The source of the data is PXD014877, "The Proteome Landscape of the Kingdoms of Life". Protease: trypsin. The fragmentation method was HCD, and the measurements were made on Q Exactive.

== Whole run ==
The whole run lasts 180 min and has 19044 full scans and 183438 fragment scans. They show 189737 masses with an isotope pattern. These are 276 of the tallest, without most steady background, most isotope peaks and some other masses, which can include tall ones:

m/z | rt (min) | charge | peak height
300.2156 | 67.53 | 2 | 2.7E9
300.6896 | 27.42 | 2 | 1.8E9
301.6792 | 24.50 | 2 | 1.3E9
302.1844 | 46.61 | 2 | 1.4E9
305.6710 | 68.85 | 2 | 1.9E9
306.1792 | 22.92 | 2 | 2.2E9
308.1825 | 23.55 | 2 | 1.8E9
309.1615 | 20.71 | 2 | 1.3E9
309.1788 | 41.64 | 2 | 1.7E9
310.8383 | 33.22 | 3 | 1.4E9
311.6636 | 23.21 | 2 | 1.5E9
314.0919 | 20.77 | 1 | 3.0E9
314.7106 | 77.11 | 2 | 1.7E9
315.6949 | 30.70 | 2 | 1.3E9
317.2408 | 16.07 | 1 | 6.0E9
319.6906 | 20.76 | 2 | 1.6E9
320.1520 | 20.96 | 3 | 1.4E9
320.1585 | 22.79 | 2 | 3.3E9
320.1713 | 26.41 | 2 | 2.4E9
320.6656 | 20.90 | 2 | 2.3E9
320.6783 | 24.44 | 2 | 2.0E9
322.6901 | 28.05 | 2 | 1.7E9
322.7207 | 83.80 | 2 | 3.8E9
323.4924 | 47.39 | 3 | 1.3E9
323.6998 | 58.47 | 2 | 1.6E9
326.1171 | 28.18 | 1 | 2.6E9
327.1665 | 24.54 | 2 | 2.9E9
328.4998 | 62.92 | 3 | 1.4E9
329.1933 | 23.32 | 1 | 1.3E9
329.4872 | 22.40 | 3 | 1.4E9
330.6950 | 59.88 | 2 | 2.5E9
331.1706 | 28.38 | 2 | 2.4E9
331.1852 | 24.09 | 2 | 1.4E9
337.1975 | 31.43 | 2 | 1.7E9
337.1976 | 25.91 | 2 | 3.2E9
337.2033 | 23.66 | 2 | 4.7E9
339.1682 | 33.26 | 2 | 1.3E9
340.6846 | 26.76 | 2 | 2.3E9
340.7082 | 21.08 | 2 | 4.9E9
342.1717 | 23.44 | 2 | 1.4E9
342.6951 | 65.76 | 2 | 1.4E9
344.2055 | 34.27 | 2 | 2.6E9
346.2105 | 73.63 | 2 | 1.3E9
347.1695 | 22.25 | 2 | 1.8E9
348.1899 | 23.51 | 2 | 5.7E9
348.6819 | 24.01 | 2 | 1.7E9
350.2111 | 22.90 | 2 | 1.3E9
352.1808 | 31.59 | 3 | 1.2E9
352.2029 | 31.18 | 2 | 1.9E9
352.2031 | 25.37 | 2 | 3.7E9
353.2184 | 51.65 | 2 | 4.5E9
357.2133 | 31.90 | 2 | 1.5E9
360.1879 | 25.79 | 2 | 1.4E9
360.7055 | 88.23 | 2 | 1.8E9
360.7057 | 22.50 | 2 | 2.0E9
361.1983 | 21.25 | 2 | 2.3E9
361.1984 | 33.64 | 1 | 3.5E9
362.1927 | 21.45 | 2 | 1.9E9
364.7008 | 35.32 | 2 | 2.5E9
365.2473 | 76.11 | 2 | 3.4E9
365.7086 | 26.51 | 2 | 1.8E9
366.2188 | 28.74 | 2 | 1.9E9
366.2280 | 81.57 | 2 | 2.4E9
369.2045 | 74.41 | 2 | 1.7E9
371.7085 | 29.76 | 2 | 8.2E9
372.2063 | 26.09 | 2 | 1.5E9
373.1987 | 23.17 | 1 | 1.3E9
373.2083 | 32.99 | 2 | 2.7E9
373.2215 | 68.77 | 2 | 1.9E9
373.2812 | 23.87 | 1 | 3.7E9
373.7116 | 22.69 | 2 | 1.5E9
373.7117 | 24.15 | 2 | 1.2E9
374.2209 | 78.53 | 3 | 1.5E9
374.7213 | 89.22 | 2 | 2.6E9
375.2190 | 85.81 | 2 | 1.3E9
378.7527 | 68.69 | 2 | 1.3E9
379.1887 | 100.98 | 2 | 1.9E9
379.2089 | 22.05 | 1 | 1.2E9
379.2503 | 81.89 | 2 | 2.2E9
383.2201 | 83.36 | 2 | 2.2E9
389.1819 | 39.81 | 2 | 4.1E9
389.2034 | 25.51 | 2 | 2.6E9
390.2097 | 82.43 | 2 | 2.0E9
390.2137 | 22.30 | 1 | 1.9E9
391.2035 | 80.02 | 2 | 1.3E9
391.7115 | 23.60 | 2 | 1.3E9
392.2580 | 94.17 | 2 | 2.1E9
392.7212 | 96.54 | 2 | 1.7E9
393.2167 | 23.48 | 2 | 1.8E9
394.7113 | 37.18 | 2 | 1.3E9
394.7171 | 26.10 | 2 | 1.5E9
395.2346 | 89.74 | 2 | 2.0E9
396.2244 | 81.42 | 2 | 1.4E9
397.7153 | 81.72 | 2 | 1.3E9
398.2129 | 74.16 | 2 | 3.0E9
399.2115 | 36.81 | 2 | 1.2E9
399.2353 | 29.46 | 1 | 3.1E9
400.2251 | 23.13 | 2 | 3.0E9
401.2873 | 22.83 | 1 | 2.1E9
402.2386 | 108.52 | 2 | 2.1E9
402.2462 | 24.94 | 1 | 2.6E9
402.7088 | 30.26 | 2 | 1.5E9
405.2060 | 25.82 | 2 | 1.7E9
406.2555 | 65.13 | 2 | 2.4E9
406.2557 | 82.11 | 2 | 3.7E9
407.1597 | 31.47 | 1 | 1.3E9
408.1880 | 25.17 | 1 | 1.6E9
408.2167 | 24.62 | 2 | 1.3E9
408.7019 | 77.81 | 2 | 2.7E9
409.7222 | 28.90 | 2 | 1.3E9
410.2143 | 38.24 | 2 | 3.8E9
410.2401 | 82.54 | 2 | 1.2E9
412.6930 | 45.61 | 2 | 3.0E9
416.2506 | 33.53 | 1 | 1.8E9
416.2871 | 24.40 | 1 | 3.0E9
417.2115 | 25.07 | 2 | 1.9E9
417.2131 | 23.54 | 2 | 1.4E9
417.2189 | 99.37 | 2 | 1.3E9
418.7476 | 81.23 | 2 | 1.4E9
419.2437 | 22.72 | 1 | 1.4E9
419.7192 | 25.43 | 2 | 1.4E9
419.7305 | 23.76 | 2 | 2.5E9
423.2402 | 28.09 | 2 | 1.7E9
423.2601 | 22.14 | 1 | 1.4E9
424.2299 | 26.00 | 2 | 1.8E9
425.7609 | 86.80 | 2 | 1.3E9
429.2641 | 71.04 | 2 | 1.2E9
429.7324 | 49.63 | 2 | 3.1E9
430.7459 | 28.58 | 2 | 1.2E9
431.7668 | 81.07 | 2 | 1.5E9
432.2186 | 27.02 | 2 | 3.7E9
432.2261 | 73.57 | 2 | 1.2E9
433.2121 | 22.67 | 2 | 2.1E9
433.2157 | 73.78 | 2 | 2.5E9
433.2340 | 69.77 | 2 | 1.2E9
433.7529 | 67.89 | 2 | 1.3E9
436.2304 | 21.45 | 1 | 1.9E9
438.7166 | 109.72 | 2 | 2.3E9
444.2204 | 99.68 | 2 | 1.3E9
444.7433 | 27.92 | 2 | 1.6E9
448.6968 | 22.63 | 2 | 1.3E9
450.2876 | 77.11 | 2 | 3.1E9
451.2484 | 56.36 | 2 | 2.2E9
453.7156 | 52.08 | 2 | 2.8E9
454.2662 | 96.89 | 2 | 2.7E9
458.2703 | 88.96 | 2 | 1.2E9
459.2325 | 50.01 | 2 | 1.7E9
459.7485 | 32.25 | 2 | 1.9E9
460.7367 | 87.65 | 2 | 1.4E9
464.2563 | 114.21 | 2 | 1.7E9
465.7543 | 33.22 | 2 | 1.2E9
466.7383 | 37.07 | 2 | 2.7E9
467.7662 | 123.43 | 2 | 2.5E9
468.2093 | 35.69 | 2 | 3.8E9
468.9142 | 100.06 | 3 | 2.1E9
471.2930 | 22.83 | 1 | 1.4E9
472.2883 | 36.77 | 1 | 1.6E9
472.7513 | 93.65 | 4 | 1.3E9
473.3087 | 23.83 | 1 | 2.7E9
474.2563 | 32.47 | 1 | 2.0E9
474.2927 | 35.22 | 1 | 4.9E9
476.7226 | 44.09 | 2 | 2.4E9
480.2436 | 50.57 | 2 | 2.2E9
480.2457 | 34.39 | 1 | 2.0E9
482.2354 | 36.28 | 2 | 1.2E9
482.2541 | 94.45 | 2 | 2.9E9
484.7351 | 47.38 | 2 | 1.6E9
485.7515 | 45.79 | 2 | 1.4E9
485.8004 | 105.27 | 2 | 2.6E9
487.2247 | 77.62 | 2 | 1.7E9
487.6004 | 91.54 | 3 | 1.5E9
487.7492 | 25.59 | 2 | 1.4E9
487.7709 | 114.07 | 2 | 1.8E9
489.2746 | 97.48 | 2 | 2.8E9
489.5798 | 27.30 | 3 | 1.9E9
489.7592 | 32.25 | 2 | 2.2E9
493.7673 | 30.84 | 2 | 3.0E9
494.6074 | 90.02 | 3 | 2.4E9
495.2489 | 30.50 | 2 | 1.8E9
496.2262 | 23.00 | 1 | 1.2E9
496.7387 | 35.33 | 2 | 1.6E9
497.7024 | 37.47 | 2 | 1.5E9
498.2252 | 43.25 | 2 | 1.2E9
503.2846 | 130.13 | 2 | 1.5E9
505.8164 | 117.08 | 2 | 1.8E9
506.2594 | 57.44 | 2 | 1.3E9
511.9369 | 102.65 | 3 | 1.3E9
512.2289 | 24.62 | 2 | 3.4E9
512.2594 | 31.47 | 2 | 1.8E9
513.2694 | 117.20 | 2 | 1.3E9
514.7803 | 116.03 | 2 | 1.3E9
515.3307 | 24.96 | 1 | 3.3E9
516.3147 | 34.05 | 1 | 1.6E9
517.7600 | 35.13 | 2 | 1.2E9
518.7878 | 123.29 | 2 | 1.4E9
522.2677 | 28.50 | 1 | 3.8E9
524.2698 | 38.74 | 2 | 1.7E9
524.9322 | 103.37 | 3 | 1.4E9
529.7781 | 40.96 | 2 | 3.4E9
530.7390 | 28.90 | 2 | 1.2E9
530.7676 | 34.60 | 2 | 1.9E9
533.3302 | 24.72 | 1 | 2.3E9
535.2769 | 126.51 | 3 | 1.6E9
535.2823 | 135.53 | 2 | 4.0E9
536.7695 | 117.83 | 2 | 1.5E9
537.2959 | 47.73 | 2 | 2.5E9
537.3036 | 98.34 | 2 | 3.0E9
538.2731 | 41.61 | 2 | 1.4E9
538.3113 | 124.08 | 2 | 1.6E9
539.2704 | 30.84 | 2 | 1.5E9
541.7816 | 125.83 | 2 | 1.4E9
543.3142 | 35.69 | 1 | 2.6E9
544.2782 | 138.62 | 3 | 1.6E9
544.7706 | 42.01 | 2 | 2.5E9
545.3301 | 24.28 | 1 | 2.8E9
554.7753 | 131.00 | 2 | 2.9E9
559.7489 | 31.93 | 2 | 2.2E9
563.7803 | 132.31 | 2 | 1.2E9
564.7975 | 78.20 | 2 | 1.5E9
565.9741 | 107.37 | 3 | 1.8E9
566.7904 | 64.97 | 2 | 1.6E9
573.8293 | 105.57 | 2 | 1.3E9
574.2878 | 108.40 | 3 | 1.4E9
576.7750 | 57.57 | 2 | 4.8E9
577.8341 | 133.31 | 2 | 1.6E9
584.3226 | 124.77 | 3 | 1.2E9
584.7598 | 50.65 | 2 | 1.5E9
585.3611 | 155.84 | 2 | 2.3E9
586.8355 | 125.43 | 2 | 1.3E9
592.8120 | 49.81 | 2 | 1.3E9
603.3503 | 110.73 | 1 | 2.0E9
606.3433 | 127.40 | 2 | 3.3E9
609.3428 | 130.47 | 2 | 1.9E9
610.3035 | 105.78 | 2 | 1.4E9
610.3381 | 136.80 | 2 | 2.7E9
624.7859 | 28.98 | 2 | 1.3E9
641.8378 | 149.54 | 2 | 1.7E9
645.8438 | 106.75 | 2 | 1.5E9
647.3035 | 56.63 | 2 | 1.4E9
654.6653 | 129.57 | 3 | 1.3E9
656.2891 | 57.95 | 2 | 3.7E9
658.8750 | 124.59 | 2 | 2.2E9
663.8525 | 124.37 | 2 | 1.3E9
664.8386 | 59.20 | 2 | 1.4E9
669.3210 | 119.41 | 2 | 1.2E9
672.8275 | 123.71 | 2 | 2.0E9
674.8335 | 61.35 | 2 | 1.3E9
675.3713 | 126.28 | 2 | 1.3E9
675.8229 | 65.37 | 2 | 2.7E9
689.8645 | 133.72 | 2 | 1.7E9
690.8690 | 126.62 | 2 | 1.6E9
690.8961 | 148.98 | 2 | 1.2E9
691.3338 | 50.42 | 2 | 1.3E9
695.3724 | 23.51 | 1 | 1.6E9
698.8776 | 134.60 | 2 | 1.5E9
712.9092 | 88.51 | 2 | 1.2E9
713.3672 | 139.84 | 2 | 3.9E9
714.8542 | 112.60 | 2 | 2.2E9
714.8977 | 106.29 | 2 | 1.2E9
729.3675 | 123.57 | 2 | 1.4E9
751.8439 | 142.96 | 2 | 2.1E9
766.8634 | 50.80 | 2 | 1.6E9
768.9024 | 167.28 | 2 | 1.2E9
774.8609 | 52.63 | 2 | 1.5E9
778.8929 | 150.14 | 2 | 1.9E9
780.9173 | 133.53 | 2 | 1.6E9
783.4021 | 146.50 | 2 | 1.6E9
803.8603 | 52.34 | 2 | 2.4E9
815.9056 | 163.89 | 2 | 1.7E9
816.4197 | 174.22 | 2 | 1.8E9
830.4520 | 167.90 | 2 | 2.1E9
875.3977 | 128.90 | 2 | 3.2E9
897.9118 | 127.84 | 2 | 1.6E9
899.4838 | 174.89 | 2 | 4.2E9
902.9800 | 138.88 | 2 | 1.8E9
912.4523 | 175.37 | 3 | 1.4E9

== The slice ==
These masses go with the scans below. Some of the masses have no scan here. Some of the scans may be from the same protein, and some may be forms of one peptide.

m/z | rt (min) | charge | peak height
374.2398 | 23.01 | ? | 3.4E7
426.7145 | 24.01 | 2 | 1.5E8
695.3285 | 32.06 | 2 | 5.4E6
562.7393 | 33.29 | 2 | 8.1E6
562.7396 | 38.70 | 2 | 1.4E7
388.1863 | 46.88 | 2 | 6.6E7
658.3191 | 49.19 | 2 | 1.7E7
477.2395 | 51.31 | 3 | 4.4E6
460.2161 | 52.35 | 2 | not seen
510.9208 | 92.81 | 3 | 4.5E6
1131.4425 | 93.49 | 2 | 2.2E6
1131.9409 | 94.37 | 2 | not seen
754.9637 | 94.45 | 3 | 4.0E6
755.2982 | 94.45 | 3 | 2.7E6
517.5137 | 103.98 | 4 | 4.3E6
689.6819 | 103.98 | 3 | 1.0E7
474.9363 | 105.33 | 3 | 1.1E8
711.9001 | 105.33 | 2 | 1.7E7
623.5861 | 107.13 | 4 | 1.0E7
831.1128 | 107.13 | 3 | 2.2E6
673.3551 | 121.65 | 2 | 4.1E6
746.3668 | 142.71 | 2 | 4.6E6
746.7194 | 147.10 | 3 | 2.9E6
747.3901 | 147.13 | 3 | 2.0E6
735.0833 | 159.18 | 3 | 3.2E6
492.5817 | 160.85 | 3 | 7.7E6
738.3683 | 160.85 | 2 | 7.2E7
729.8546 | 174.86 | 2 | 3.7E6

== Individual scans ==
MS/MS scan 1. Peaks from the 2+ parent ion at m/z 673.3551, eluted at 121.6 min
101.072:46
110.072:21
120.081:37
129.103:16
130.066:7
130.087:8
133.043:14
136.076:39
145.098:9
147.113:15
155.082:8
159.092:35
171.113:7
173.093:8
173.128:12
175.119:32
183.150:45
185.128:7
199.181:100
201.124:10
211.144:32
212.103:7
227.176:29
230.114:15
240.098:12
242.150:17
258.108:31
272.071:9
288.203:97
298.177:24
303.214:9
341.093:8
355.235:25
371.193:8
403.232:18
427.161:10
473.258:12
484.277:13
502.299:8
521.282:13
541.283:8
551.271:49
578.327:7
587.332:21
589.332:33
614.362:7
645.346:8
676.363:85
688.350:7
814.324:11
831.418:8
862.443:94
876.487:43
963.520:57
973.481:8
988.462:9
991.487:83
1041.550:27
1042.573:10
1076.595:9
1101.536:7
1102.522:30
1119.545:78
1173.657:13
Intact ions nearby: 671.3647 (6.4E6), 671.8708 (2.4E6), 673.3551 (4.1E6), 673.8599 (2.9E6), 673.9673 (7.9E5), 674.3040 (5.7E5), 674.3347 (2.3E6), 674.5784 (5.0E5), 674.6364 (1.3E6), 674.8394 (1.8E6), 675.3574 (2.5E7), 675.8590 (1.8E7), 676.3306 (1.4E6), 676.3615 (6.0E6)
Matches:
  LIQEWSSVDLR [strong, 90%]
Peak annotations: 175.119 [y1], 288.203 [y2], 403.232 [y3], 502.299 [y4], 589.332 [y5], 676.363 [y6], 862.443 [y7], 991.487 [y8], 1119.545 [y9], 227.176 [b2], 355.235 [b3], 484.277 [b4], 973.481 [y8-H2O], 1101.536 [y9-H2O], 1102.522 [y9-NH3], 551.271 [y9-H2O++], 199.181 [a2], 230.114 [int QE-CO], 240.098 [int QE-H2O], 242.150 [int IQ], 258.108 [int QE], 371.193 [int IQE], 101.072 [imm Q], 159.092 [imm W]

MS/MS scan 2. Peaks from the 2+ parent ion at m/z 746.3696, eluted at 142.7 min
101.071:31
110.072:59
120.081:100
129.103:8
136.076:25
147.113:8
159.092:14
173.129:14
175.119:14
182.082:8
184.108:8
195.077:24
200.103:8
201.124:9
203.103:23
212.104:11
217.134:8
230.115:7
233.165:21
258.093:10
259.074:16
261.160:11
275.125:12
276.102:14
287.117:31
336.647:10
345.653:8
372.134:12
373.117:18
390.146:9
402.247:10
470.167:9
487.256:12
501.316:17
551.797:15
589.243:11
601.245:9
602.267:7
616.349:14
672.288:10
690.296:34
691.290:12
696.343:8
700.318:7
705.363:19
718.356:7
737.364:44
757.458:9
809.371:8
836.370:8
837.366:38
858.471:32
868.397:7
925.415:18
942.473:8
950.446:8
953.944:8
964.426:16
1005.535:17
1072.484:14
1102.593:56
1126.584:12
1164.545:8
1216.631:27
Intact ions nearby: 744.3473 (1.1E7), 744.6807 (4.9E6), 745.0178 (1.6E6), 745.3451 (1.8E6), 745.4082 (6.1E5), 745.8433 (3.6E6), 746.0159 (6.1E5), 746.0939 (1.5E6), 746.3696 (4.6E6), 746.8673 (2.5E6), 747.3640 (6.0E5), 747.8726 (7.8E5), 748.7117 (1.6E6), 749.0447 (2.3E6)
Matches:
  QM[+15.9949]NPFIEDVLNR [very strong, 99%]
Peak annotations: 175.119 [y1], 402.247 [y3], 501.316 [y4], 616.349 [y5], 858.471 [y7], 1005.535 [y8], 1102.593 [y9], 551.797 [y9++], 1216.631 [y10], 276.102 [b2], 390.146 [b3], 212.104 [b2-CH4SO], 258.093 [b2-H2O], 259.074 [b2-NH3], 372.134 [b3-H2O], 373.117 [b3-NH3], 470.167 [b4-NH3], 1072.484 [b9-H2O], 101.071 [a1], 737.364 [prec-H2O++], 233.165 [int FI-CO], 261.160 [int FI], 487.256 [int PFIE], 120.081 [imm F]

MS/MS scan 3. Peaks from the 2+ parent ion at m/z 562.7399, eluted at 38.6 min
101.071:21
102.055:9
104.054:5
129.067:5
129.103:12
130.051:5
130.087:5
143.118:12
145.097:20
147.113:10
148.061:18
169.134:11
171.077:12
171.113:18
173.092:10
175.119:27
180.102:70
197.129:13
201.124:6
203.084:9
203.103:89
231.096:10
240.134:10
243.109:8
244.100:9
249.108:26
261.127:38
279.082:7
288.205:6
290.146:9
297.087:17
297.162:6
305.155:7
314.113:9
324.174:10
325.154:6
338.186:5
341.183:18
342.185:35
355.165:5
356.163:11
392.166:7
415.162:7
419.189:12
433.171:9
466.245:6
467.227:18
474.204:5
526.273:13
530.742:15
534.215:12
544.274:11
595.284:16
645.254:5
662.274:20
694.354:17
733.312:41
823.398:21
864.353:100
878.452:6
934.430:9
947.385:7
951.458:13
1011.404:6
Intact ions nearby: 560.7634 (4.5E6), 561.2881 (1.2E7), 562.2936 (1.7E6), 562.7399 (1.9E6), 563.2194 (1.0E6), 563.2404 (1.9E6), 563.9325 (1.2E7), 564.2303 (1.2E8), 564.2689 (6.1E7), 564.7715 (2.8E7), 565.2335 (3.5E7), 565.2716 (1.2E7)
Matches:
  LM[+15.9949]MAQDEDR [very strong, 99%]
Peak annotations: 175.119 [y1], 290.146 [y2], 419.189 [y3], 534.215 [y4], 662.274 [y5], 733.312 [y6], 864.353 [y7], 261.127 [b2], 392.166 [b3], 645.254 [y5-NH3], 947.385 [y8-CH4SO], 197.129 [b2-CH4SO], 530.742 [prec-CH4SO++], 101.071 [imm Q], 102.055 [imm E], 104.054 [imm M]
Likely interfering peptide: TAQEVEQYR, 2+, precursor 562.27. Ions: 173.092 [b2], 595.284 [y4], 694.354 [y5], 823.398 [y6], 951.458 [y7]

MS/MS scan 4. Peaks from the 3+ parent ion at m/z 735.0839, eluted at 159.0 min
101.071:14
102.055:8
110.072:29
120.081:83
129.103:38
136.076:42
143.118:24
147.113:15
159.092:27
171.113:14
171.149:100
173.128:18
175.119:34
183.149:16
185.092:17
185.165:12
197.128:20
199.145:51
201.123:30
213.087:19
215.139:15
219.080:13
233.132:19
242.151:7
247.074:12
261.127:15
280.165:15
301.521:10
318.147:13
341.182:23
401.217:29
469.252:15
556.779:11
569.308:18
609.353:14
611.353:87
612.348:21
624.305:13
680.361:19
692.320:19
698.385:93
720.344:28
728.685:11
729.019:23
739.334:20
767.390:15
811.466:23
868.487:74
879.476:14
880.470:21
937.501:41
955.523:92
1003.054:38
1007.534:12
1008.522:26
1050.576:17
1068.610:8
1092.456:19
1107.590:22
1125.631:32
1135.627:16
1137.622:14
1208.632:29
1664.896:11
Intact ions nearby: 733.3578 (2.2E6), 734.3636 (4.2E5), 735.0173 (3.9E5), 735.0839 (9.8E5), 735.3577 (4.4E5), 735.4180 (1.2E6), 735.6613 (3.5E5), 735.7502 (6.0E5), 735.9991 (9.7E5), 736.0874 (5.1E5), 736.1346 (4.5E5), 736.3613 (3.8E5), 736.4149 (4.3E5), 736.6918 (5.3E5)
Matches:
  VVPDKPELSIGISGISPLPER [very strong, 99%]
Peak annotations: 175.119 [y1], 401.217 [y3], 611.353 [y5], 698.385 [y6], 811.466 [y7], 868.487 [y8], 955.523 [y9], 1068.610 [y10], 1125.631 [y11], 1003.054 [y19++], 199.145 [b2], 1135.627 [b11], 341.182 [y6-NH3++], 937.501 [y9-H2O], 171.149 [a2], 143.118 [int IG-CO], 171.113 [int IG], 173.128 [int LS-CO], 185.092 [int SP], 197.128 [int VP], 201.123 [int LS], 213.087 [int PD], 680.361 [int PDKPEL], 102.055 [imm E]

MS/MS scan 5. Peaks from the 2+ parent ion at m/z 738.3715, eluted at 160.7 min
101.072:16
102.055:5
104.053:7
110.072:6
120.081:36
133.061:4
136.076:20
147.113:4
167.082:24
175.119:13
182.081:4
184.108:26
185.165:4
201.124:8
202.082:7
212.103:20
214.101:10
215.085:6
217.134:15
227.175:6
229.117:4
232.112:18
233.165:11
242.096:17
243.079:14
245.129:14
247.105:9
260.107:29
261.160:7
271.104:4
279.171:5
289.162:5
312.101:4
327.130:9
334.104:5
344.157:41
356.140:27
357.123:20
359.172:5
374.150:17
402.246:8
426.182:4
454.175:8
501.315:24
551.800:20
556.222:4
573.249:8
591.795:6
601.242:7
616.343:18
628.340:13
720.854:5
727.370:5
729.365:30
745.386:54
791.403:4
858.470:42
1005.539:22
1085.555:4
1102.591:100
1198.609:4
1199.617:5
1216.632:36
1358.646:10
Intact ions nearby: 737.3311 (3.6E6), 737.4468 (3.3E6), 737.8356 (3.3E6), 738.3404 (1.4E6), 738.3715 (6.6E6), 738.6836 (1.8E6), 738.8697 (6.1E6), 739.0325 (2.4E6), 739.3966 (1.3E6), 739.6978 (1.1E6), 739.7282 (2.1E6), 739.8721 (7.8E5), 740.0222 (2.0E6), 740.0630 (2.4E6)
Relative to scan 2, the neutral mass is about 16.00 Da lighter. Shared peaks include that scan's y3, y4, y5, y7, y8, y9, y9++ and y10. Moved by the same mass: scan 2's b2 to 260.107, b3 to 374.150.
Matches:
  QMNPFIEDVLNR [very strong, 99%]
Peak annotations: 175.119 [y1], 289.162 [y2], 402.246 [y3], 501.315 [y4], 616.343 [y5], 745.386 [y6], 858.470 [y7], 1005.539 [y8], 1102.591 [y9], 551.800 [y9++], 1216.632 [y10], 260.107 [b2], 374.150 [b3], 727.370 [y6-H2O], 1085.555 [y9-NH3], 1199.617 [y10-NH3], 242.096 [b2-H2O], 243.079 [b2-NH3], 356.140 [b3-H2O], 357.123 [b3-NH3], 454.175 [b4-NH3], 601.242 [b5-NH3], 101.072 [a1], 232.112 [a2], 729.365 [prec-H2O++], 184.108 [int NP-CO], 212.103 [int NP], 217.134 [int PF-CO], 233.165 [int FI-CO], 245.129 [int PF], 261.160 [int FI], 359.172 [int NPF], 102.055 [imm E], 104.053 [imm M], 120.081 [imm F]

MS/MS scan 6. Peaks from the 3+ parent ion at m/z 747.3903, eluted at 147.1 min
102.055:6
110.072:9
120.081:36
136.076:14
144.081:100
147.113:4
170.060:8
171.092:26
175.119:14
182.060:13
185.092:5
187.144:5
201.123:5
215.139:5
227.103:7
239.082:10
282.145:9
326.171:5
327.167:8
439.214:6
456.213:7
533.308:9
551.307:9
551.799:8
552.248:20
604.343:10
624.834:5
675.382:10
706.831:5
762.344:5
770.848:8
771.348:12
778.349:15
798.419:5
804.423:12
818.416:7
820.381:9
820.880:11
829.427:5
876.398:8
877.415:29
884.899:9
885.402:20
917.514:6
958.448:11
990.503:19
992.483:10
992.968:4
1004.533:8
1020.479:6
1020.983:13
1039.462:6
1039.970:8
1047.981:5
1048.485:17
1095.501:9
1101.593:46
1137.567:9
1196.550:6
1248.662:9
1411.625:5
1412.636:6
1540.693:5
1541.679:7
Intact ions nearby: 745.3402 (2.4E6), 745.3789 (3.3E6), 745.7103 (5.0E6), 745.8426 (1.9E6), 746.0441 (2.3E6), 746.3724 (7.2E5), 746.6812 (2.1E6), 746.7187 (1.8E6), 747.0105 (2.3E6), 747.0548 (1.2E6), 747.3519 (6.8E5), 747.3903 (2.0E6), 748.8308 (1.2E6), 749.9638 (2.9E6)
Matches:
  HASQGAPEVIFPSLEAAGTTVR at M+2 [very strong, 99%]
Peak annotations: 175.119 [y1], 533.308 [y5], 604.343 [y6], 675.382 [y7], 804.423 [y8], 917.514 [y9], 1004.533 [y10], 1101.593 [y11], 551.307 [y11++], 1248.662 [y12], 624.834 [y12++], 552.248 [b6], 778.349 [b8], 877.415 [b9], 439.214 [b9++], 990.503 [b10], 1137.567 [b11], 326.171 [int PEV], 102.055 [imm E], 110.072 [imm H], 120.081 [imm F]

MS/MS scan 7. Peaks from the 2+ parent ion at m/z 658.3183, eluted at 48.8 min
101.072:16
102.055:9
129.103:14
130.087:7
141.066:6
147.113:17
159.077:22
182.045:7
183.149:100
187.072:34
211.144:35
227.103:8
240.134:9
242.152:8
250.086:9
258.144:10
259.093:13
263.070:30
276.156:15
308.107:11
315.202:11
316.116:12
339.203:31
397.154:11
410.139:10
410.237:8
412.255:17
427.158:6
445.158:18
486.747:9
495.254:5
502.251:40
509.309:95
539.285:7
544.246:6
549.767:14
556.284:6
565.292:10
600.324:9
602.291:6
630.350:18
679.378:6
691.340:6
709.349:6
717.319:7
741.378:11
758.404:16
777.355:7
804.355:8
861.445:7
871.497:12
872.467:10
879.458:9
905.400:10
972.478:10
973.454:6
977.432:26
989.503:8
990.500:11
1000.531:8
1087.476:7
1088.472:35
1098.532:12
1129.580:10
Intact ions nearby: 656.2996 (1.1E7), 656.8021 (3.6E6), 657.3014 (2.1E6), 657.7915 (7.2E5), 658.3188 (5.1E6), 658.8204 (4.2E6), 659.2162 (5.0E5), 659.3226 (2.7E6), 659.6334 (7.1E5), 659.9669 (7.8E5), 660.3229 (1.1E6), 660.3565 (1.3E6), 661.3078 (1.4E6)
Matches:
  GEEEIQKPEEK [strong, 90%]
Peak annotations: 147.113 [y1], 276.156 [y2], 502.251 [y4], 630.350 [y5], 758.404 [y6], 871.497 [y7], 1000.531 [y8], 1129.580 [y9], 565.292 [y9++], 187.072 [b2], 316.116 [b3], 445.158 [b4], 129.103 [y1-H2O], 130.087 [y1-NH3], 258.144 [y2-H2O], 741.378 [y6-NH3], 556.284 [y9-H2O++], 159.077 [a2], 101.072 [imm Q], 102.055 [imm E]

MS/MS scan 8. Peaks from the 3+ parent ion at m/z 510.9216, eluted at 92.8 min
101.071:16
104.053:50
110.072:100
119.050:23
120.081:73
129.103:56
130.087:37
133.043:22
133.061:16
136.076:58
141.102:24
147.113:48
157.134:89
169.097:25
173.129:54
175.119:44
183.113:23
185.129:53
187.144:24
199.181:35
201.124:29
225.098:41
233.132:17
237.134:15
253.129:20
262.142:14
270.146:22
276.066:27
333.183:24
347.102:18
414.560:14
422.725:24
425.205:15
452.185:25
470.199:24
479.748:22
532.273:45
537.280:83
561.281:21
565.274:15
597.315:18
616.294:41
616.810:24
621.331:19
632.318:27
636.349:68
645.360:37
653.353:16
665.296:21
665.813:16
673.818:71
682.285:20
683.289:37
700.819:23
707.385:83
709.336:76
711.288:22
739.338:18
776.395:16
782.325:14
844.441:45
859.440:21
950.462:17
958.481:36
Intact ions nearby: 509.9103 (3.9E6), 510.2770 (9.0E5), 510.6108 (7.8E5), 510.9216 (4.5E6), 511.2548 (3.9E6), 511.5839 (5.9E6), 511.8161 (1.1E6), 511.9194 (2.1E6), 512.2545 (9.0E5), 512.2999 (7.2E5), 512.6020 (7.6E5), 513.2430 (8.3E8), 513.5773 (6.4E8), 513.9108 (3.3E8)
Matches:
  LADC[+57.0215]LNHAVGFASR [very strong, 99%]
Peak annotations: 175.119 [y1], 333.183 [y3], 537.280 [y5], 636.349 [y6], 707.385 [y7], 844.441 [y8], 422.725 [y8++], 958.481 [y9], 479.748 [y9++], 673.818 [y12++], 709.336 [y13++], 185.129 [b2], 665.296 [y12-NH3++], 700.819 [y13-NH3++], 157.134 [a2], 276.066 [int DC[+57.0215]], 347.102 [int ADC[+57.0215]], 110.072 [imm H], 120.081 [imm F], 133.043 [imm C(cam)]

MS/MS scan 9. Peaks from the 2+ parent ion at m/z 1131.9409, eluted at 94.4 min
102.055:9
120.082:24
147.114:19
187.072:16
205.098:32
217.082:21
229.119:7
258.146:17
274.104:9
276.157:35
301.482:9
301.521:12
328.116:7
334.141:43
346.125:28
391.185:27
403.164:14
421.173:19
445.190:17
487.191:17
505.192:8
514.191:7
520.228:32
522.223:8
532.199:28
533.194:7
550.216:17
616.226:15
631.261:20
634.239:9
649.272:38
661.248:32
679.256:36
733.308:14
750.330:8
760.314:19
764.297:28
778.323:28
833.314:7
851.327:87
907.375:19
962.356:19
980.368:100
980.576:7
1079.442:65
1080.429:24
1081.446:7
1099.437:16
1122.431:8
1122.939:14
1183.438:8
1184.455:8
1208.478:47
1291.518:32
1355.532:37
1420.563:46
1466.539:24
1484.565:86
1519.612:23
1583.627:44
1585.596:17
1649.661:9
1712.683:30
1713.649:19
Matches:
  FGESEEVEM[+15.9949]EVESDEEDEK at M+1 [very strong, 99%]
Peak annotations: 147.114 [y1], 276.157 [y2], 391.185 [y3], 520.228 [y4], 649.272 [y5], 764.297 [y6], 851.327 [y7], 980.368 [y8], 1079.442 [y9], 1208.478 [y10], 1355.532 [y11], 1484.565 [y12], 1583.627 [y13], 1712.683 [y14], 205.098 [b2], 334.141 [b3], 421.173 [b4], 550.216 [b5], 679.256 [b6], 778.323 [b7], 907.375 [b8], 1183.438 [b10], 258.146 [y2-H2O], 631.261 [y5-H2O], 833.314 [y7-H2O], 962.356 [y8-H2O], 1291.518 [y11-CH4SO], 1420.563 [y12-CH4SO], 1466.539 [y12-H2O], 403.164 [b4-H2O], 532.199 [b5-H2O], 661.248 [b6-H2O], 760.314 [b7-H2O], 522.223 [a5], 750.330 [a7], 1122.431 [prec-H2O++], 1122.939 [prec-NH3++], 187.072 [int GE], 217.082 [int ES], 229.119 [int EV], 274.104 [int GES], 328.116 [int ESE-H2O], 346.125 [int ESE], 102.055 [imm E], 120.082 [imm F]

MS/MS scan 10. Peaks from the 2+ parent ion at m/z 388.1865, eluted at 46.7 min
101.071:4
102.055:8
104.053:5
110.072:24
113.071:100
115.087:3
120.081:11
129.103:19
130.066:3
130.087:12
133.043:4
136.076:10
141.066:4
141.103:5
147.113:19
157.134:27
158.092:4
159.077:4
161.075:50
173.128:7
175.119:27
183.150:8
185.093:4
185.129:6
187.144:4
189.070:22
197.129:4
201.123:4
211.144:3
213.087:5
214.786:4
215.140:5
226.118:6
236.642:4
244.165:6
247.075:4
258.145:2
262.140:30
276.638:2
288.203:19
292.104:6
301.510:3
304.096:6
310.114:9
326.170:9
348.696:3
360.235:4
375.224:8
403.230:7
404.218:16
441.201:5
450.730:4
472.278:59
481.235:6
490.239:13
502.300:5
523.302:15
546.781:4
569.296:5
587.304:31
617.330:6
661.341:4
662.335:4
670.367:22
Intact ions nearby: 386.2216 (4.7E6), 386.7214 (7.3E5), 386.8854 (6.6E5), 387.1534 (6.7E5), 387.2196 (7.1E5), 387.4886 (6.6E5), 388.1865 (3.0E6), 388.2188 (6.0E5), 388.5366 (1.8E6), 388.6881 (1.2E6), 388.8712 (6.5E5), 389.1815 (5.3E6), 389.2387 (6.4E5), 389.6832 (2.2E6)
Matches:
  GMDPIDK [very strong, 98%]
Peak annotations: 147.113 [y1], 262.140 [y2], 375.224 [y3], 472.278 [y4], 236.642 [y4++], 587.304 [y5], 189.070 [b2], 304.096 [b3], 129.103 [y1-H2O], 130.087 [y1-NH3], 569.296 [y5-H2O], 161.075 [a2], 326.170 [int DPI], 441.201 [int DPID], 104.053 [imm M]

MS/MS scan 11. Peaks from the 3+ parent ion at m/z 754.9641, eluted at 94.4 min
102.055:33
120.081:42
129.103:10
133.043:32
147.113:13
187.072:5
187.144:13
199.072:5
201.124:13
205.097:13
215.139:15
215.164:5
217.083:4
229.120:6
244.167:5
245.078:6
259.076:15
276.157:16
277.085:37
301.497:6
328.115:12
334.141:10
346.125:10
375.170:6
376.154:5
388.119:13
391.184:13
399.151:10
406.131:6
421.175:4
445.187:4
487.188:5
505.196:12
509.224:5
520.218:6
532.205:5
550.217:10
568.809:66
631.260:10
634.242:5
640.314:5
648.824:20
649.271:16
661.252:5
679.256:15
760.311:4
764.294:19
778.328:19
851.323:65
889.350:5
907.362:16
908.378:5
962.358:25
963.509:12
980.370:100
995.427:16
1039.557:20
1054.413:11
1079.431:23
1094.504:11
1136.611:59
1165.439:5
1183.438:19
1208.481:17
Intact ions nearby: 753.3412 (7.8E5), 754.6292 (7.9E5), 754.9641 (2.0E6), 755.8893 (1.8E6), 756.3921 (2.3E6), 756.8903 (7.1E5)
Matches:
  FGESEEVEM[+15.9949]EVESDEEDEK at M+1 [very strong, 99%]
Peak annotations: 147.113 [y1], 276.157 [y2], 391.184 [y3], 520.218 [y4], 649.271 [y5], 764.294 [y6], 851.323 [y7], 980.370 [y8], 1079.431 [y9], 1208.481 [y10], 205.097 [b2], 334.141 [b3], 421.175 [b4], 550.217 [b5], 679.256 [b6], 778.328 [b7], 907.362 [b8], 1054.413 [b9], 1183.438 [b10], 129.103 [y1-H2O], 631.260 [y5-H2O], 962.358 [y8-H2O], 532.205 [b5-H2O], 661.252 [b6-H2O], 760.311 [b7-H2O], 889.350 [b8-H2O], 1165.439 [b10-H2O], 187.072 [int GE], 199.072 [int ES-H2O], 201.124 [int EV-CO], 217.083 [int ES], 229.120 [int EV], 245.078 [int DE], 259.076 [int EM[+15.9949]-H2O], 277.085 [int EM[+15.9949]], 328.115 [int ESE-H2O], 346.125 [int ESE], 376.154 [int VEM[+15.9949]], 388.119 [int EM[+15.9949]E-H2O], 406.131 [int EM[+15.9949]E], 505.196 [int EVEM[+15.9949]], 102.055 [imm E], 120.081 [imm F]

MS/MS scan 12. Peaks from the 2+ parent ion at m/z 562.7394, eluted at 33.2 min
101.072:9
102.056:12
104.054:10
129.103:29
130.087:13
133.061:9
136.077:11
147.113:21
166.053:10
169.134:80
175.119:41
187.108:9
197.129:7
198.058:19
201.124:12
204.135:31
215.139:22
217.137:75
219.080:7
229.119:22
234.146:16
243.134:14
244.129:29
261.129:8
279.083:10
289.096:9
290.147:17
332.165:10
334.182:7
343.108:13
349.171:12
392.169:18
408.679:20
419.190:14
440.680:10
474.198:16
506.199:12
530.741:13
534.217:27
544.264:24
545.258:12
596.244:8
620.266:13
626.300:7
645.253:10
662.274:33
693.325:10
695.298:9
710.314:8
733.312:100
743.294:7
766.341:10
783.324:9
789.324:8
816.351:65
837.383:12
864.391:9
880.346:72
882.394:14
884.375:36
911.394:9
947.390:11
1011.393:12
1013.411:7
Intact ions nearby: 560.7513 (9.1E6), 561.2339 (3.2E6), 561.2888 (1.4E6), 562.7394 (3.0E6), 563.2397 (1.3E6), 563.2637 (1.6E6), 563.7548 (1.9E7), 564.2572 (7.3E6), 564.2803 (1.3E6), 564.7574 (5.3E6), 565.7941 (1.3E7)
Same precursor as scan 3, but 5 min earlier. A modification may sit on another residue here, which would move the fragments between the two sites. Recurring here: that scan's b3, y1, y2, y3, y4, y5 and y6.
Matches:
  LMM[+15.9949]AQDEDR [very strong, 99%]
Peak annotations: 175.119 [y1], 290.147 [y2], 419.190 [y3], 534.217 [y4], 662.274 [y5], 733.312 [y6], 880.346 [y7], 440.680 [y7++], 1011.393 [y8], 506.199 [y8++], 392.169 [b3], 645.253 [y5-NH3], 816.351 [y7-CH4SO], 408.679 [y7-CH4SO++], 947.390 [y8-CH4SO], 474.198 [y8-CH4SO++], 217.137 [a2], 530.741 [prec-CH4SO++], 101.072 [imm Q], 102.056 [imm E], 104.054 [imm M]

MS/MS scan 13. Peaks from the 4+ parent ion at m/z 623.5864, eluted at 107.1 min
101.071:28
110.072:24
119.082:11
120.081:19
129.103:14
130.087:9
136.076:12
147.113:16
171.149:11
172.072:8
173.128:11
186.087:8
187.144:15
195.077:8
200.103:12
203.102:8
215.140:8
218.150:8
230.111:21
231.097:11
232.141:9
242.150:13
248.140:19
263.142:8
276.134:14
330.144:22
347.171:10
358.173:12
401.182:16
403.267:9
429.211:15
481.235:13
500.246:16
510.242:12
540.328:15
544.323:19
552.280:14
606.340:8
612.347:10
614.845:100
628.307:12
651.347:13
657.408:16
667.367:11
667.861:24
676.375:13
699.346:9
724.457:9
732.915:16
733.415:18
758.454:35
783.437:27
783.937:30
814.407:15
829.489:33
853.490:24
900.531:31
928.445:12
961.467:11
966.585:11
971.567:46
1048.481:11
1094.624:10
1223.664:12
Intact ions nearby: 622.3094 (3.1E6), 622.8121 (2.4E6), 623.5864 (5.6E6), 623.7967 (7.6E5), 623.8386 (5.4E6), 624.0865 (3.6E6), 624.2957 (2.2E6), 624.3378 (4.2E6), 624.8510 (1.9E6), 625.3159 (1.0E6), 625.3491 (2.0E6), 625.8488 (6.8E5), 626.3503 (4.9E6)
Matches:
  TQQAAQANITLQEQIEAIHK[+57.0215]AK [strong, 85%]
Peak annotations: 147.113 [y1], 218.150 [y2], 403.267 [y3], 540.328 [y4], 724.457 [y6], 242.150 [y6+++], 853.490 [y7], 966.585 [y8], 1094.624 [y9], 1223.664 [y10], 612.347 [y10++], 676.375 [y11++], 732.915 [y12++], 783.437 [y13++], 230.111 [b2], 358.173 [b3], 429.211 [b4], 500.246 [b5], 628.307 [b6], 699.346 [b7], 129.103 [y1-H2O], 130.087 [y1-NH3], 667.367 [y11-H2O++], 667.861 [y11-NH3++], 101.071 [imm Q], 110.072 [imm H], 733.415 [y12++ isotope], 783.937 [y13++ isotope]

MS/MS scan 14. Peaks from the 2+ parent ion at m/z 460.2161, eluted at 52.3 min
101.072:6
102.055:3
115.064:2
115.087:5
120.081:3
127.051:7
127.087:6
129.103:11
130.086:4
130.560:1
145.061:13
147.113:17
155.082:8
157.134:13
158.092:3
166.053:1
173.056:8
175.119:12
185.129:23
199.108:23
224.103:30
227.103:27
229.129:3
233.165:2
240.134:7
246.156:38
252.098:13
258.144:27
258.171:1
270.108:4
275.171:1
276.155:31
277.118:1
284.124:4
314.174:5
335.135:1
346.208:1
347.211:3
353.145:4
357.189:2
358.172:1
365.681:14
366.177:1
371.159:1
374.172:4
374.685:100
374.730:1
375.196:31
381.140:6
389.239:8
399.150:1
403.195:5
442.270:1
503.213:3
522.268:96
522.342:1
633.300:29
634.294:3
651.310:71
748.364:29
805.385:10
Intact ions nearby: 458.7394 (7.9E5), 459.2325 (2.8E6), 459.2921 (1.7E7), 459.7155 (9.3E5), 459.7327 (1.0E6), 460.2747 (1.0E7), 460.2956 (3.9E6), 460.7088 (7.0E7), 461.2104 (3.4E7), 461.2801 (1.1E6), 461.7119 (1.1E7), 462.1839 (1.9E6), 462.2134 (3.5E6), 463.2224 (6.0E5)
Matches:
  NGPEFEAR [very strong, 99%]
Peak annotations: 175.119 [y1], 246.156 [y2], 375.196 [y3], 522.268 [y4], 651.310 [y5], 748.364 [y6], 374.685 [y6++], 805.385 [y7], 403.195 [y7++], 158.092 [y1-NH3], 229.129 [y2-NH3], 357.189 [y3-H2O], 358.172 [y3-NH3], 633.300 [y5-H2O], 365.681 [y6-H2O++], 252.098 [b3-NH3], 381.140 [b4-NH3], 127.087 [int GP-CO], 155.082 [int GP], 199.108 [int PE-CO], 227.103 [int PE], 277.118 [int EF], 284.124 [int GPE], 374.172 [int PEF], 503.213 [int PEFE], 102.055 [imm E], 120.081 [imm F]

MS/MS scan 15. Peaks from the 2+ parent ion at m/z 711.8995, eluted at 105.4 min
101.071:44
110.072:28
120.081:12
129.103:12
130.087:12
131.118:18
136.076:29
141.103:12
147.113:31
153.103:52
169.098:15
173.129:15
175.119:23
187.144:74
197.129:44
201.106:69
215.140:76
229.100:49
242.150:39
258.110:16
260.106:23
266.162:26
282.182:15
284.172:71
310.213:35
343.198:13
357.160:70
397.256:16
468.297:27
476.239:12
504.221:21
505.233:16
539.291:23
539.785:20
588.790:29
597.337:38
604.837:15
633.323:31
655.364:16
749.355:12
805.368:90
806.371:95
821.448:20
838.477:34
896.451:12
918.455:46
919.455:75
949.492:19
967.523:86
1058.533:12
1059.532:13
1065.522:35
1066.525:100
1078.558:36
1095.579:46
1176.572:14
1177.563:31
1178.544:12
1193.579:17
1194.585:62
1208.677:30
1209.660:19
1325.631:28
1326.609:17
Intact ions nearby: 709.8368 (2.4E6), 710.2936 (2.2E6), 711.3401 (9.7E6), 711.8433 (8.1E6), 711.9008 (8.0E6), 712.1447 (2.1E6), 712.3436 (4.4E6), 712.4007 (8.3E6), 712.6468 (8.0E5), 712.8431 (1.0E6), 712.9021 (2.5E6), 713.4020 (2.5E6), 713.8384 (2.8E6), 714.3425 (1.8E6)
Matches:
  ITLQEQIEAIHK [very strong, 99%]
Peak annotations: 147.113 [y1], 284.172 [y2], 397.256 [y3], 468.297 [y4], 597.337 [y5], 838.477 [y7], 967.523 [y8], 1095.579 [y9], 604.837 [y10++], 655.364 [y11++], 215.140 [b2], 129.103 [y1-H2O], 130.087 [y1-NH3], 266.162 [y2-H2O], 821.448 [y7-NH3], 1078.558 [y9-NH3], 539.291 [y9-H2O++], 539.785 [y9-NH3++], 197.129 [b2-H2O], 310.213 [b3-H2O], 187.144 [a2], 343.198 [int TLQ], 101.071 [imm Q], 110.072 [imm H]

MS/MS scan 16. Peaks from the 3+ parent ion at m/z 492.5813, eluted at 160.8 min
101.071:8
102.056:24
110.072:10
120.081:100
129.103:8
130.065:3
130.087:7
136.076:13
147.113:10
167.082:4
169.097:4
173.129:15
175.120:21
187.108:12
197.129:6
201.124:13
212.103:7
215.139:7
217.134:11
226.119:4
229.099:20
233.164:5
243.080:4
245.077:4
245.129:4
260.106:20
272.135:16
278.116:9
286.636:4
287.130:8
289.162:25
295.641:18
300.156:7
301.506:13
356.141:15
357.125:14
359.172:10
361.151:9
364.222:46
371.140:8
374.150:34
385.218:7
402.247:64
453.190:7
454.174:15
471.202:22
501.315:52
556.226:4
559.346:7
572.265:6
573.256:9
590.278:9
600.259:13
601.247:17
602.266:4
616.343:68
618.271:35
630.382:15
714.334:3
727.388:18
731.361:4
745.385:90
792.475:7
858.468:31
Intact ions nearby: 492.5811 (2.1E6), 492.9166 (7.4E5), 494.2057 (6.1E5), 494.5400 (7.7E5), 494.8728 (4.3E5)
The same neutral mass as scan 5, at another charge and at about the same time. Shared peaks include that scan's b3, y1, y2, y3, y4, y5, y6 and y7.
Matches:
  QMNPFIEDVLNR [very strong, 99%]
Peak annotations: 175.120 [y1], 289.162 [y2], 402.247 [y3], 501.315 [y4], 616.343 [y5], 745.385 [y6], 858.468 [y7], 260.106 [b2], 374.150 [b3], 471.202 [b4], 618.271 [b5], 731.361 [b6], 272.135 [y2-NH3], 385.218 [y3-NH3], 243.080 [b2-NH3], 356.141 [b3-H2O], 357.125 [b3-NH3], 453.190 [b4-H2O], 454.174 [b4-NH3], 600.259 [b5-H2O], 601.247 [b5-NH3], 714.334 [b6-NH3], 101.071 [a1], 590.278 [a5], 212.103 [int NP], 217.134 [int PF-CO], 245.077 [int ED], 245.129 [int PF], 359.172 [int NPF], 102.056 [imm E], 120.081 [imm F]

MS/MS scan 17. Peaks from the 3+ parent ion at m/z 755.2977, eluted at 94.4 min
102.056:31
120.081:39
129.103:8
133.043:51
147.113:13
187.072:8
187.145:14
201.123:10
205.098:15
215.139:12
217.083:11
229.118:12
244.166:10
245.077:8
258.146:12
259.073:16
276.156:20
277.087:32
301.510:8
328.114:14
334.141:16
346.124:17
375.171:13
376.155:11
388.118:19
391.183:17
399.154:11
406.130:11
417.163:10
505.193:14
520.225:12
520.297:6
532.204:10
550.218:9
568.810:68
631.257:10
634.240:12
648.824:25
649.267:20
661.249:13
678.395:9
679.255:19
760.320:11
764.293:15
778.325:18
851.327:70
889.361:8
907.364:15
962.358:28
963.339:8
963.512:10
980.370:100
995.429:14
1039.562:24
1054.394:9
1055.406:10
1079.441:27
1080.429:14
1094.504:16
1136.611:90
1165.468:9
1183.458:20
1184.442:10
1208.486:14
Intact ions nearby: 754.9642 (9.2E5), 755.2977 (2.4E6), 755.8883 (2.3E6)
Matches:
  FGESEEVEM[+15.9949]EVESDEEDEK at M+2 [very strong, 99%]
Peak annotations: 147.113 [y1], 276.156 [y2], 391.183 [y3], 520.225 [y4], 649.267 [y5], 764.293 [y6], 851.327 [y7], 980.370 [y8], 1079.441 [y9], 1208.486 [y10], 205.098 [b2], 334.141 [b3], 550.218 [b5], 679.255 [b6], 778.325 [b7], 907.364 [b8], 1054.394 [b9], 1183.458 [b10], 129.103 [y1-H2O], 258.146 [y2-H2O], 631.257 [y5-H2O], 417.163 [y7-H2O++], 962.358 [y8-H2O], 963.339 [y8-NH3], 532.204 [b5-H2O], 661.249 [b6-H2O], 760.320 [b7-H2O], 889.361 [b8-H2O], 187.072 [int GE], 201.123 [int EV-CO], 217.083 [int ES], 229.118 [int EV], 245.077 [int DE], 259.073 [int EM[+15.9949]-H2O], 277.087 [int EM[+15.9949]], 328.114 [int ESE-H2O], 346.124 [int ESE], 376.155 [int VEM[+15.9949]], 388.118 [int EM[+15.9949]E-H2O], 406.130 [int EM[+15.9949]E], 505.193 [int EVEM[+15.9949]], 102.056 [imm E], 120.081 [imm F], 1055.406 [b9 isotope]

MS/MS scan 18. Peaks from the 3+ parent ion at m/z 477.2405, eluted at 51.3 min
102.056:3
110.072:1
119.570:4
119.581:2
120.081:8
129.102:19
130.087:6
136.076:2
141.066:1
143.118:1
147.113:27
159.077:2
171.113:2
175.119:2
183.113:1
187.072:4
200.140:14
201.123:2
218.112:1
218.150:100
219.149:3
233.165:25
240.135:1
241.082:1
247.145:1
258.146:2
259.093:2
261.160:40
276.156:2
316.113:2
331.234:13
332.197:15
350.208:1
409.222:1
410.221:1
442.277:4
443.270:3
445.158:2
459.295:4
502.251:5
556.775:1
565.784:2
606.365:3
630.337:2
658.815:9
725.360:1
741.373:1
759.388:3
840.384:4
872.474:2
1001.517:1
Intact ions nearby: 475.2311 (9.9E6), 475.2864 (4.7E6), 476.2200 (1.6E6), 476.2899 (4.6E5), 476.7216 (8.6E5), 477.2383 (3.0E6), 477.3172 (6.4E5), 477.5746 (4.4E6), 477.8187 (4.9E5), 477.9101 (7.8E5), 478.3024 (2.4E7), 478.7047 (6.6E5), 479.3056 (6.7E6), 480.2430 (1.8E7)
Compared with scan 7, the neutral mass is about 114.08 Da heavier. Shared peaks include scan 7's y1, y2 and y4. Shifted by that mass: that scan's y6 to 872.474 (y7 here).
Matches:
  IGEEEIQ[+0.9840]KPEEK [very strong, 99%]
Peak annotations: 147.113 [y1], 276.156 [y2], 502.251 [y4], 759.388 [y6], 872.474 [y7], 1001.517 [y8], 565.784 [y9++], 658.815 [y11++], 171.113 [b2], 129.102 [y1-H2O], 130.087 [y1-NH3], 258.146 [y2-H2O], 741.373 [y6-H2O], 556.775 [y9-H2O++], 143.118 [a2], 102.056 [imm E]

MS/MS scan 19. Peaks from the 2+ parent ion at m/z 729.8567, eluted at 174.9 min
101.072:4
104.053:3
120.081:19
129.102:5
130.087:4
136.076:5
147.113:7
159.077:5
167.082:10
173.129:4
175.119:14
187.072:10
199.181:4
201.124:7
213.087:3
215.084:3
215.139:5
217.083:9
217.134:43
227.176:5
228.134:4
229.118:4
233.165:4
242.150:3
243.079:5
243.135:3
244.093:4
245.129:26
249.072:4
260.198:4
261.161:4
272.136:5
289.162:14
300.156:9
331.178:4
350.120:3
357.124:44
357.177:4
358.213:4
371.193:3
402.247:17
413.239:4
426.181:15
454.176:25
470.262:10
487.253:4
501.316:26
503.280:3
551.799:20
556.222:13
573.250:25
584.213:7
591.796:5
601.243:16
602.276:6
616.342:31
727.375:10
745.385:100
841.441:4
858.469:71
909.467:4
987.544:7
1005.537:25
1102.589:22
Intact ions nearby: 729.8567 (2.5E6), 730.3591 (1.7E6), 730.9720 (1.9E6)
Compared with scan 16, this peptide measures about 17.02 Da lighter. The peaks in common include that scan's y1, y2, y3, y4, y5, y6 and y7. Shifted by that mass: scan 16's b2 to 243.079, b3 to 357.124, b4 to 454.176, b5 to 601.243.
Matches:
  [-17.0265]-QMNPFIEDVLNR [very strong, 99%]
Peak annotations: 175.119 [y1], 289.162 [y2], 402.247 [y3], 501.316 [y4], 616.342 [y5], 745.385 [y6], 858.469 [y7], 1005.537 [y8], 1102.589 [y9], 551.799 [y9++], 243.079 [b2], 357.124 [b3], 454.176 [b4], 601.243 [b5], 272.136 [y2-NH3], 727.375 [y6-H2O], 841.441 [y7-NH3], 584.213 [b5-NH3], 215.084 [a2], 426.181 [a4], 573.250 [a5], 215.139 [int IE-CO], 217.134 [int PF-CO], 228.134 [int LN], 233.165 [int FI-CO], 243.135 [int IE], 245.129 [int PF], 261.161 [int FI], 358.213 [int PFI], 487.253 [int PFIE], 101.072 [imm Q], 104.053 [imm M], 120.081 [imm F]

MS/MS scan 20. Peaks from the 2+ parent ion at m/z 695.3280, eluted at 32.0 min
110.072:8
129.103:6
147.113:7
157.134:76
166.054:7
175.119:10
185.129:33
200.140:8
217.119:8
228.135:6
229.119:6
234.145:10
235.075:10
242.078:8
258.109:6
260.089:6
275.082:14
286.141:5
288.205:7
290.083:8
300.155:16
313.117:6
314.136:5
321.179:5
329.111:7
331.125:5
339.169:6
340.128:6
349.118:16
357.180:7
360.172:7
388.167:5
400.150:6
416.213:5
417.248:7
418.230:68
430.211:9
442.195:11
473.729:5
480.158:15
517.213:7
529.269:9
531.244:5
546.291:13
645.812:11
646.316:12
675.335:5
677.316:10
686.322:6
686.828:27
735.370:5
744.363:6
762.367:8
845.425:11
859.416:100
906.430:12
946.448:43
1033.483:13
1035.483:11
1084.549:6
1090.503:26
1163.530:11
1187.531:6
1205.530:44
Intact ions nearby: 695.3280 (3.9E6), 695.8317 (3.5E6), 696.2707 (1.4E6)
Matches:
  ALDGSSPSEQPSSK [very strong, 99%]
Peak annotations: 147.113 [y1], 234.145 [y2], 321.179 [y3], 418.230 [y4], 546.291 [y5], 675.335 [y6], 762.367 [y7], 859.416 [y8], 430.211 [y8++], 946.448 [y9], 473.729 [y9++], 1033.483 [y10], 1090.503 [y11], 1205.530 [y12], 185.129 [b2], 300.155 [b3], 357.180 [b4], 531.244 [b6], 129.103 [y1-H2O], 217.119 [y2-NH3], 529.269 [y5-NH3], 744.363 [y7-H2O], 1187.531 [y12-H2O], 339.169 [b4-H2O], 157.134 [a2], 686.322 [prec-H2O++], 229.119 [int LD], 242.078 [int DGS-H2O], 258.109 [int EQ], 260.089 [int DGS], 286.141 [int LDG], 314.136 [int PSE], 442.195 [int PSEQ]

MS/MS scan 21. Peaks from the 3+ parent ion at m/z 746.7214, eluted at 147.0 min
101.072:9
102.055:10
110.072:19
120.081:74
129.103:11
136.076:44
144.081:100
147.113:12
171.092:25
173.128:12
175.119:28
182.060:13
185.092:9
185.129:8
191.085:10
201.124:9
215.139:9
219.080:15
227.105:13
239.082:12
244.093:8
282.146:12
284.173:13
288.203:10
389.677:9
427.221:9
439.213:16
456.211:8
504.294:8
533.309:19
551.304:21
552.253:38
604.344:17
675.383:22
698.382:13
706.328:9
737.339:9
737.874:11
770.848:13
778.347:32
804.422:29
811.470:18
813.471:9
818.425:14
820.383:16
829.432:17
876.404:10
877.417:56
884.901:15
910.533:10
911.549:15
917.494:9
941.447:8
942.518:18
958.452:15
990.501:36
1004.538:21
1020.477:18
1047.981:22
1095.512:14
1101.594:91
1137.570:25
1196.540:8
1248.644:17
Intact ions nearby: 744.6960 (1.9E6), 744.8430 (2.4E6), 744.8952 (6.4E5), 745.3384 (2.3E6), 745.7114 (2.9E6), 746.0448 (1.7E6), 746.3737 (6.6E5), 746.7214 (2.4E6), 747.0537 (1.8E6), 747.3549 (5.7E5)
Matches:
  HASQGAPEVIFPSLEAAGTTVR [very strong, 99%]
Peak annotations: 175.119 [y1], 533.309 [y5], 604.344 [y6], 675.383 [y7], 804.422 [y8], 917.494 [y9], 1004.538 [y10], 1101.594 [y11], 551.304 [y11++], 1248.644 [y12], 552.253 [b6], 778.347 [b8], 389.677 [b8++], 877.417 [b9], 439.213 [b9++], 990.501 [b10], 1137.570 [b11], 173.128 [int SL-CO], 185.092 [int PS], 201.124 [int SL], 227.105 [int PE], 427.221 [int PSLE], 101.072 [imm Q], 102.055 [imm E], 110.072 [imm H], 120.081 [imm F]

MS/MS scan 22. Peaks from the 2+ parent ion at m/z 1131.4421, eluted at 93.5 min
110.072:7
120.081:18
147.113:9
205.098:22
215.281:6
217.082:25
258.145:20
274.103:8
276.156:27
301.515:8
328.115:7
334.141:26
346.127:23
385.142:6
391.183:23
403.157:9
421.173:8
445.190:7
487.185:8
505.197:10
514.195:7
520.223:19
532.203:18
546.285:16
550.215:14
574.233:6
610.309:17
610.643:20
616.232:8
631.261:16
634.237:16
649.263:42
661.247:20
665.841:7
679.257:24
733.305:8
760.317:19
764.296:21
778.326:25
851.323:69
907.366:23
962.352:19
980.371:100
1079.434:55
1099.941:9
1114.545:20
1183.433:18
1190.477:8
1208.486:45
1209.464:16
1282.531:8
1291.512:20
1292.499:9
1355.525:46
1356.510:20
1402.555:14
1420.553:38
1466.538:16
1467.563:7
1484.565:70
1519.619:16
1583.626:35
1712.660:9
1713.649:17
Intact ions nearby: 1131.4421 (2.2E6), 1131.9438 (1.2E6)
Matches:
  FGESEEVEM[+15.9949]EVESDEEDEK [very strong, 99%]
Peak annotations: 147.113 [y1], 276.156 [y2], 391.183 [y3], 520.223 [y4], 649.263 [y5], 764.296 [y6], 851.323 [y7], 980.371 [y8], 1079.434 [y9], 1208.486 [y10], 1355.525 [y11], 1484.565 [y12], 1583.626 [y13], 1712.660 [y14], 205.098 [b2], 334.141 [b3], 421.173 [b4], 550.215 [b5], 679.257 [b6], 778.326 [b7], 907.366 [b8], 1183.433 [b10], 1282.531 [b11], 258.145 [y2-H2O], 631.261 [y5-H2O], 962.352 [y8-H2O], 1190.477 [y10-H2O], 1291.512 [y11-CH4SO], 1420.553 [y12-CH4SO], 1466.538 [y12-H2O], 403.157 [b4-H2O], 532.203 [b5-H2O], 661.247 [b6-H2O], 760.317 [b7-H2O], 217.082 [int ES], 274.103 [int GES], 328.115 [int ESE-H2O], 346.127 [int ESE], 505.197 [int EVEM[+15.9949]], 120.081 [imm F], 1713.649 [y14 isotope]

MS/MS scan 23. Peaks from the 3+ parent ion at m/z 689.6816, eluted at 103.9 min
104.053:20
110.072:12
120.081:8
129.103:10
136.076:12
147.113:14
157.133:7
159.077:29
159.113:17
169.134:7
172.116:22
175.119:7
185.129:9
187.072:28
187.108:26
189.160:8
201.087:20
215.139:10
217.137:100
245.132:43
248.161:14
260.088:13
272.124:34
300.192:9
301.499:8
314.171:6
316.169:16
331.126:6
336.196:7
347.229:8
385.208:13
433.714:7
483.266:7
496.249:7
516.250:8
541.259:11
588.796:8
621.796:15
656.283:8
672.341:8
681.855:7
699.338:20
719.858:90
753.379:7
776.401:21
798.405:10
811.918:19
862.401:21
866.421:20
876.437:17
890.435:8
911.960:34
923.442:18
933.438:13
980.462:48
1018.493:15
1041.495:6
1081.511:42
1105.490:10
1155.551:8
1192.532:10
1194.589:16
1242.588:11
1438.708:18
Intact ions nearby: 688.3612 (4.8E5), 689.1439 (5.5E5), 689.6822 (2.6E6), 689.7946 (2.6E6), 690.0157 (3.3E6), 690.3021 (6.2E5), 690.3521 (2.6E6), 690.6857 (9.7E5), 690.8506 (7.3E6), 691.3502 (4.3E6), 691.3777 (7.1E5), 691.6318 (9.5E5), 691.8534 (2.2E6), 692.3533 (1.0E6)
Matches:
  MLAEALPVSHGAHFSGDVTK [very strong, 99%]
Peak annotations: 147.113 [y1], 248.161 [y2], 347.229 [y3], 753.379 [y7], 890.435 [y8], 1018.493 [y10], 1155.551 [y11], 1242.588 [y12], 621.796 [y12++], 1438.708 [y14], 719.858 [y14++], 776.401 [y15++], 811.918 [y16++], 876.437 [y17++], 911.960 [y18++], 245.132 [b2], 316.169 [b3], 516.250 [b5], 129.103 [y1-H2O], 217.137 [a2], 157.133 [int LA-CO], 159.113 [int VS-CO], 185.129 [int LA], 187.108 [int VS], 201.087 [int AE], 260.088 [int SGD], 272.124 [int AEA], 314.171 [int LAE], 385.208 [int LAEA], 104.053 [imm M], 110.072 [imm H], 120.081 [imm F]

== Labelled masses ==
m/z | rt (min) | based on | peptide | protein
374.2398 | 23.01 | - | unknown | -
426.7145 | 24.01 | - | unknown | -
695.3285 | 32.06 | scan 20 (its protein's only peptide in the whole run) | ALDGSSPSEQPSSK | WDCP (rests on one peptide)
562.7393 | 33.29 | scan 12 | LMM[+15.9949]AQDEDR | XPOT
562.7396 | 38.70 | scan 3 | LM[+15.9949]MAQDEDR | XPOT
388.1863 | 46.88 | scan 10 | GMDPIDK | XPOT
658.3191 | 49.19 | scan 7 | GEEEIQKPEEK | SF3A1
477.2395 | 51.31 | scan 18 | IGEEEIQ[+0.9840]KPEEK | SF3A1
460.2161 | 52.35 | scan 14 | NGPEFEAR | SF3A1
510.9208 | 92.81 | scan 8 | LADC[+57.0215]LNHAVGFASR | XPOT
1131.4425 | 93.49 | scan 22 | FGESEEVEM[+15.9949]EVESDEEDEK | SF3A1
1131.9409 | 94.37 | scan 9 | FGESEEVEM[+15.9949]EVESDEEDEK at M+1 | SF3A1
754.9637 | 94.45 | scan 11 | FGESEEVEM[+15.9949]EVESDEEDEK at M+1 | SF3A1
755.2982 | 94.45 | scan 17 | FGESEEVEM[+15.9949]EVESDEEDEK at M+2 | SF3A1
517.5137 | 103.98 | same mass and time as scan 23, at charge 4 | MLAEALPVSHGAHFSGDVTK | XPOT
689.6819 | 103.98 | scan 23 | MLAEALPVSHGAHFSGDVTK | XPOT
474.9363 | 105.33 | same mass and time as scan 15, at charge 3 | ITLQEQIEAIHK | SF3A1
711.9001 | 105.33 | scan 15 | ITLQEQIEAIHK | SF3A1
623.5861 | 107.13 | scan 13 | TQQAAQANITLQEQIEAIHK[+57.0215]AK | SF3A1
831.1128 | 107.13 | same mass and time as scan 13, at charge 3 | TQQAAQANITLQEQIEAIHK[+57.0215]AK | SF3A1
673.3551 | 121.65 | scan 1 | LIQEWSSVDLR | GNE
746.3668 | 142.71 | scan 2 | QM[+15.9949]NPFIEDVLNR | XPOT
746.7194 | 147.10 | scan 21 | HASQGAPEVIFPSLEAAGTTVR | TANK
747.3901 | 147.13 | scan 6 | HASQGAPEVIFPSLEAAGTTVR at M+2 | TANK
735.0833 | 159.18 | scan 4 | VVPDKPELSIGISGISPLPER | TANK
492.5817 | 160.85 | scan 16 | QMNPFIEDVLNR | XPOT
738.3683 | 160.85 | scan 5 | QMNPFIEDVLNR | XPOT
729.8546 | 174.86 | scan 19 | [-17.0265]-QMNPFIEDVLNR | XPOT

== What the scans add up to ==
- Scans 2, 3, 5, 8, 10, 12, 16, 19 and 23: 5 peptides of Exportin-T (XPOT, E1C593). These scans cover residues 254-260, 455-474, 558-569, 635-643 and 647-660 of its 962 residues.
- Scans 4, 6 and 21: 2 peptides of TRAF family member associated NFKB activator (TANK, A0A8V0ZHE2). These scans cover residues 173-193 and 402-423 of its 482 residues.
- Scans 7, 9, 11, 13, 14, 15, 17, 18 and 22: 6 peptides of Splicing factor 3A subunit 1 (SF3A1, A2VDN6, Bos taurus). These scans cover residues 63-70, 317-335, 488-499 and 512-533 of its 793 residues.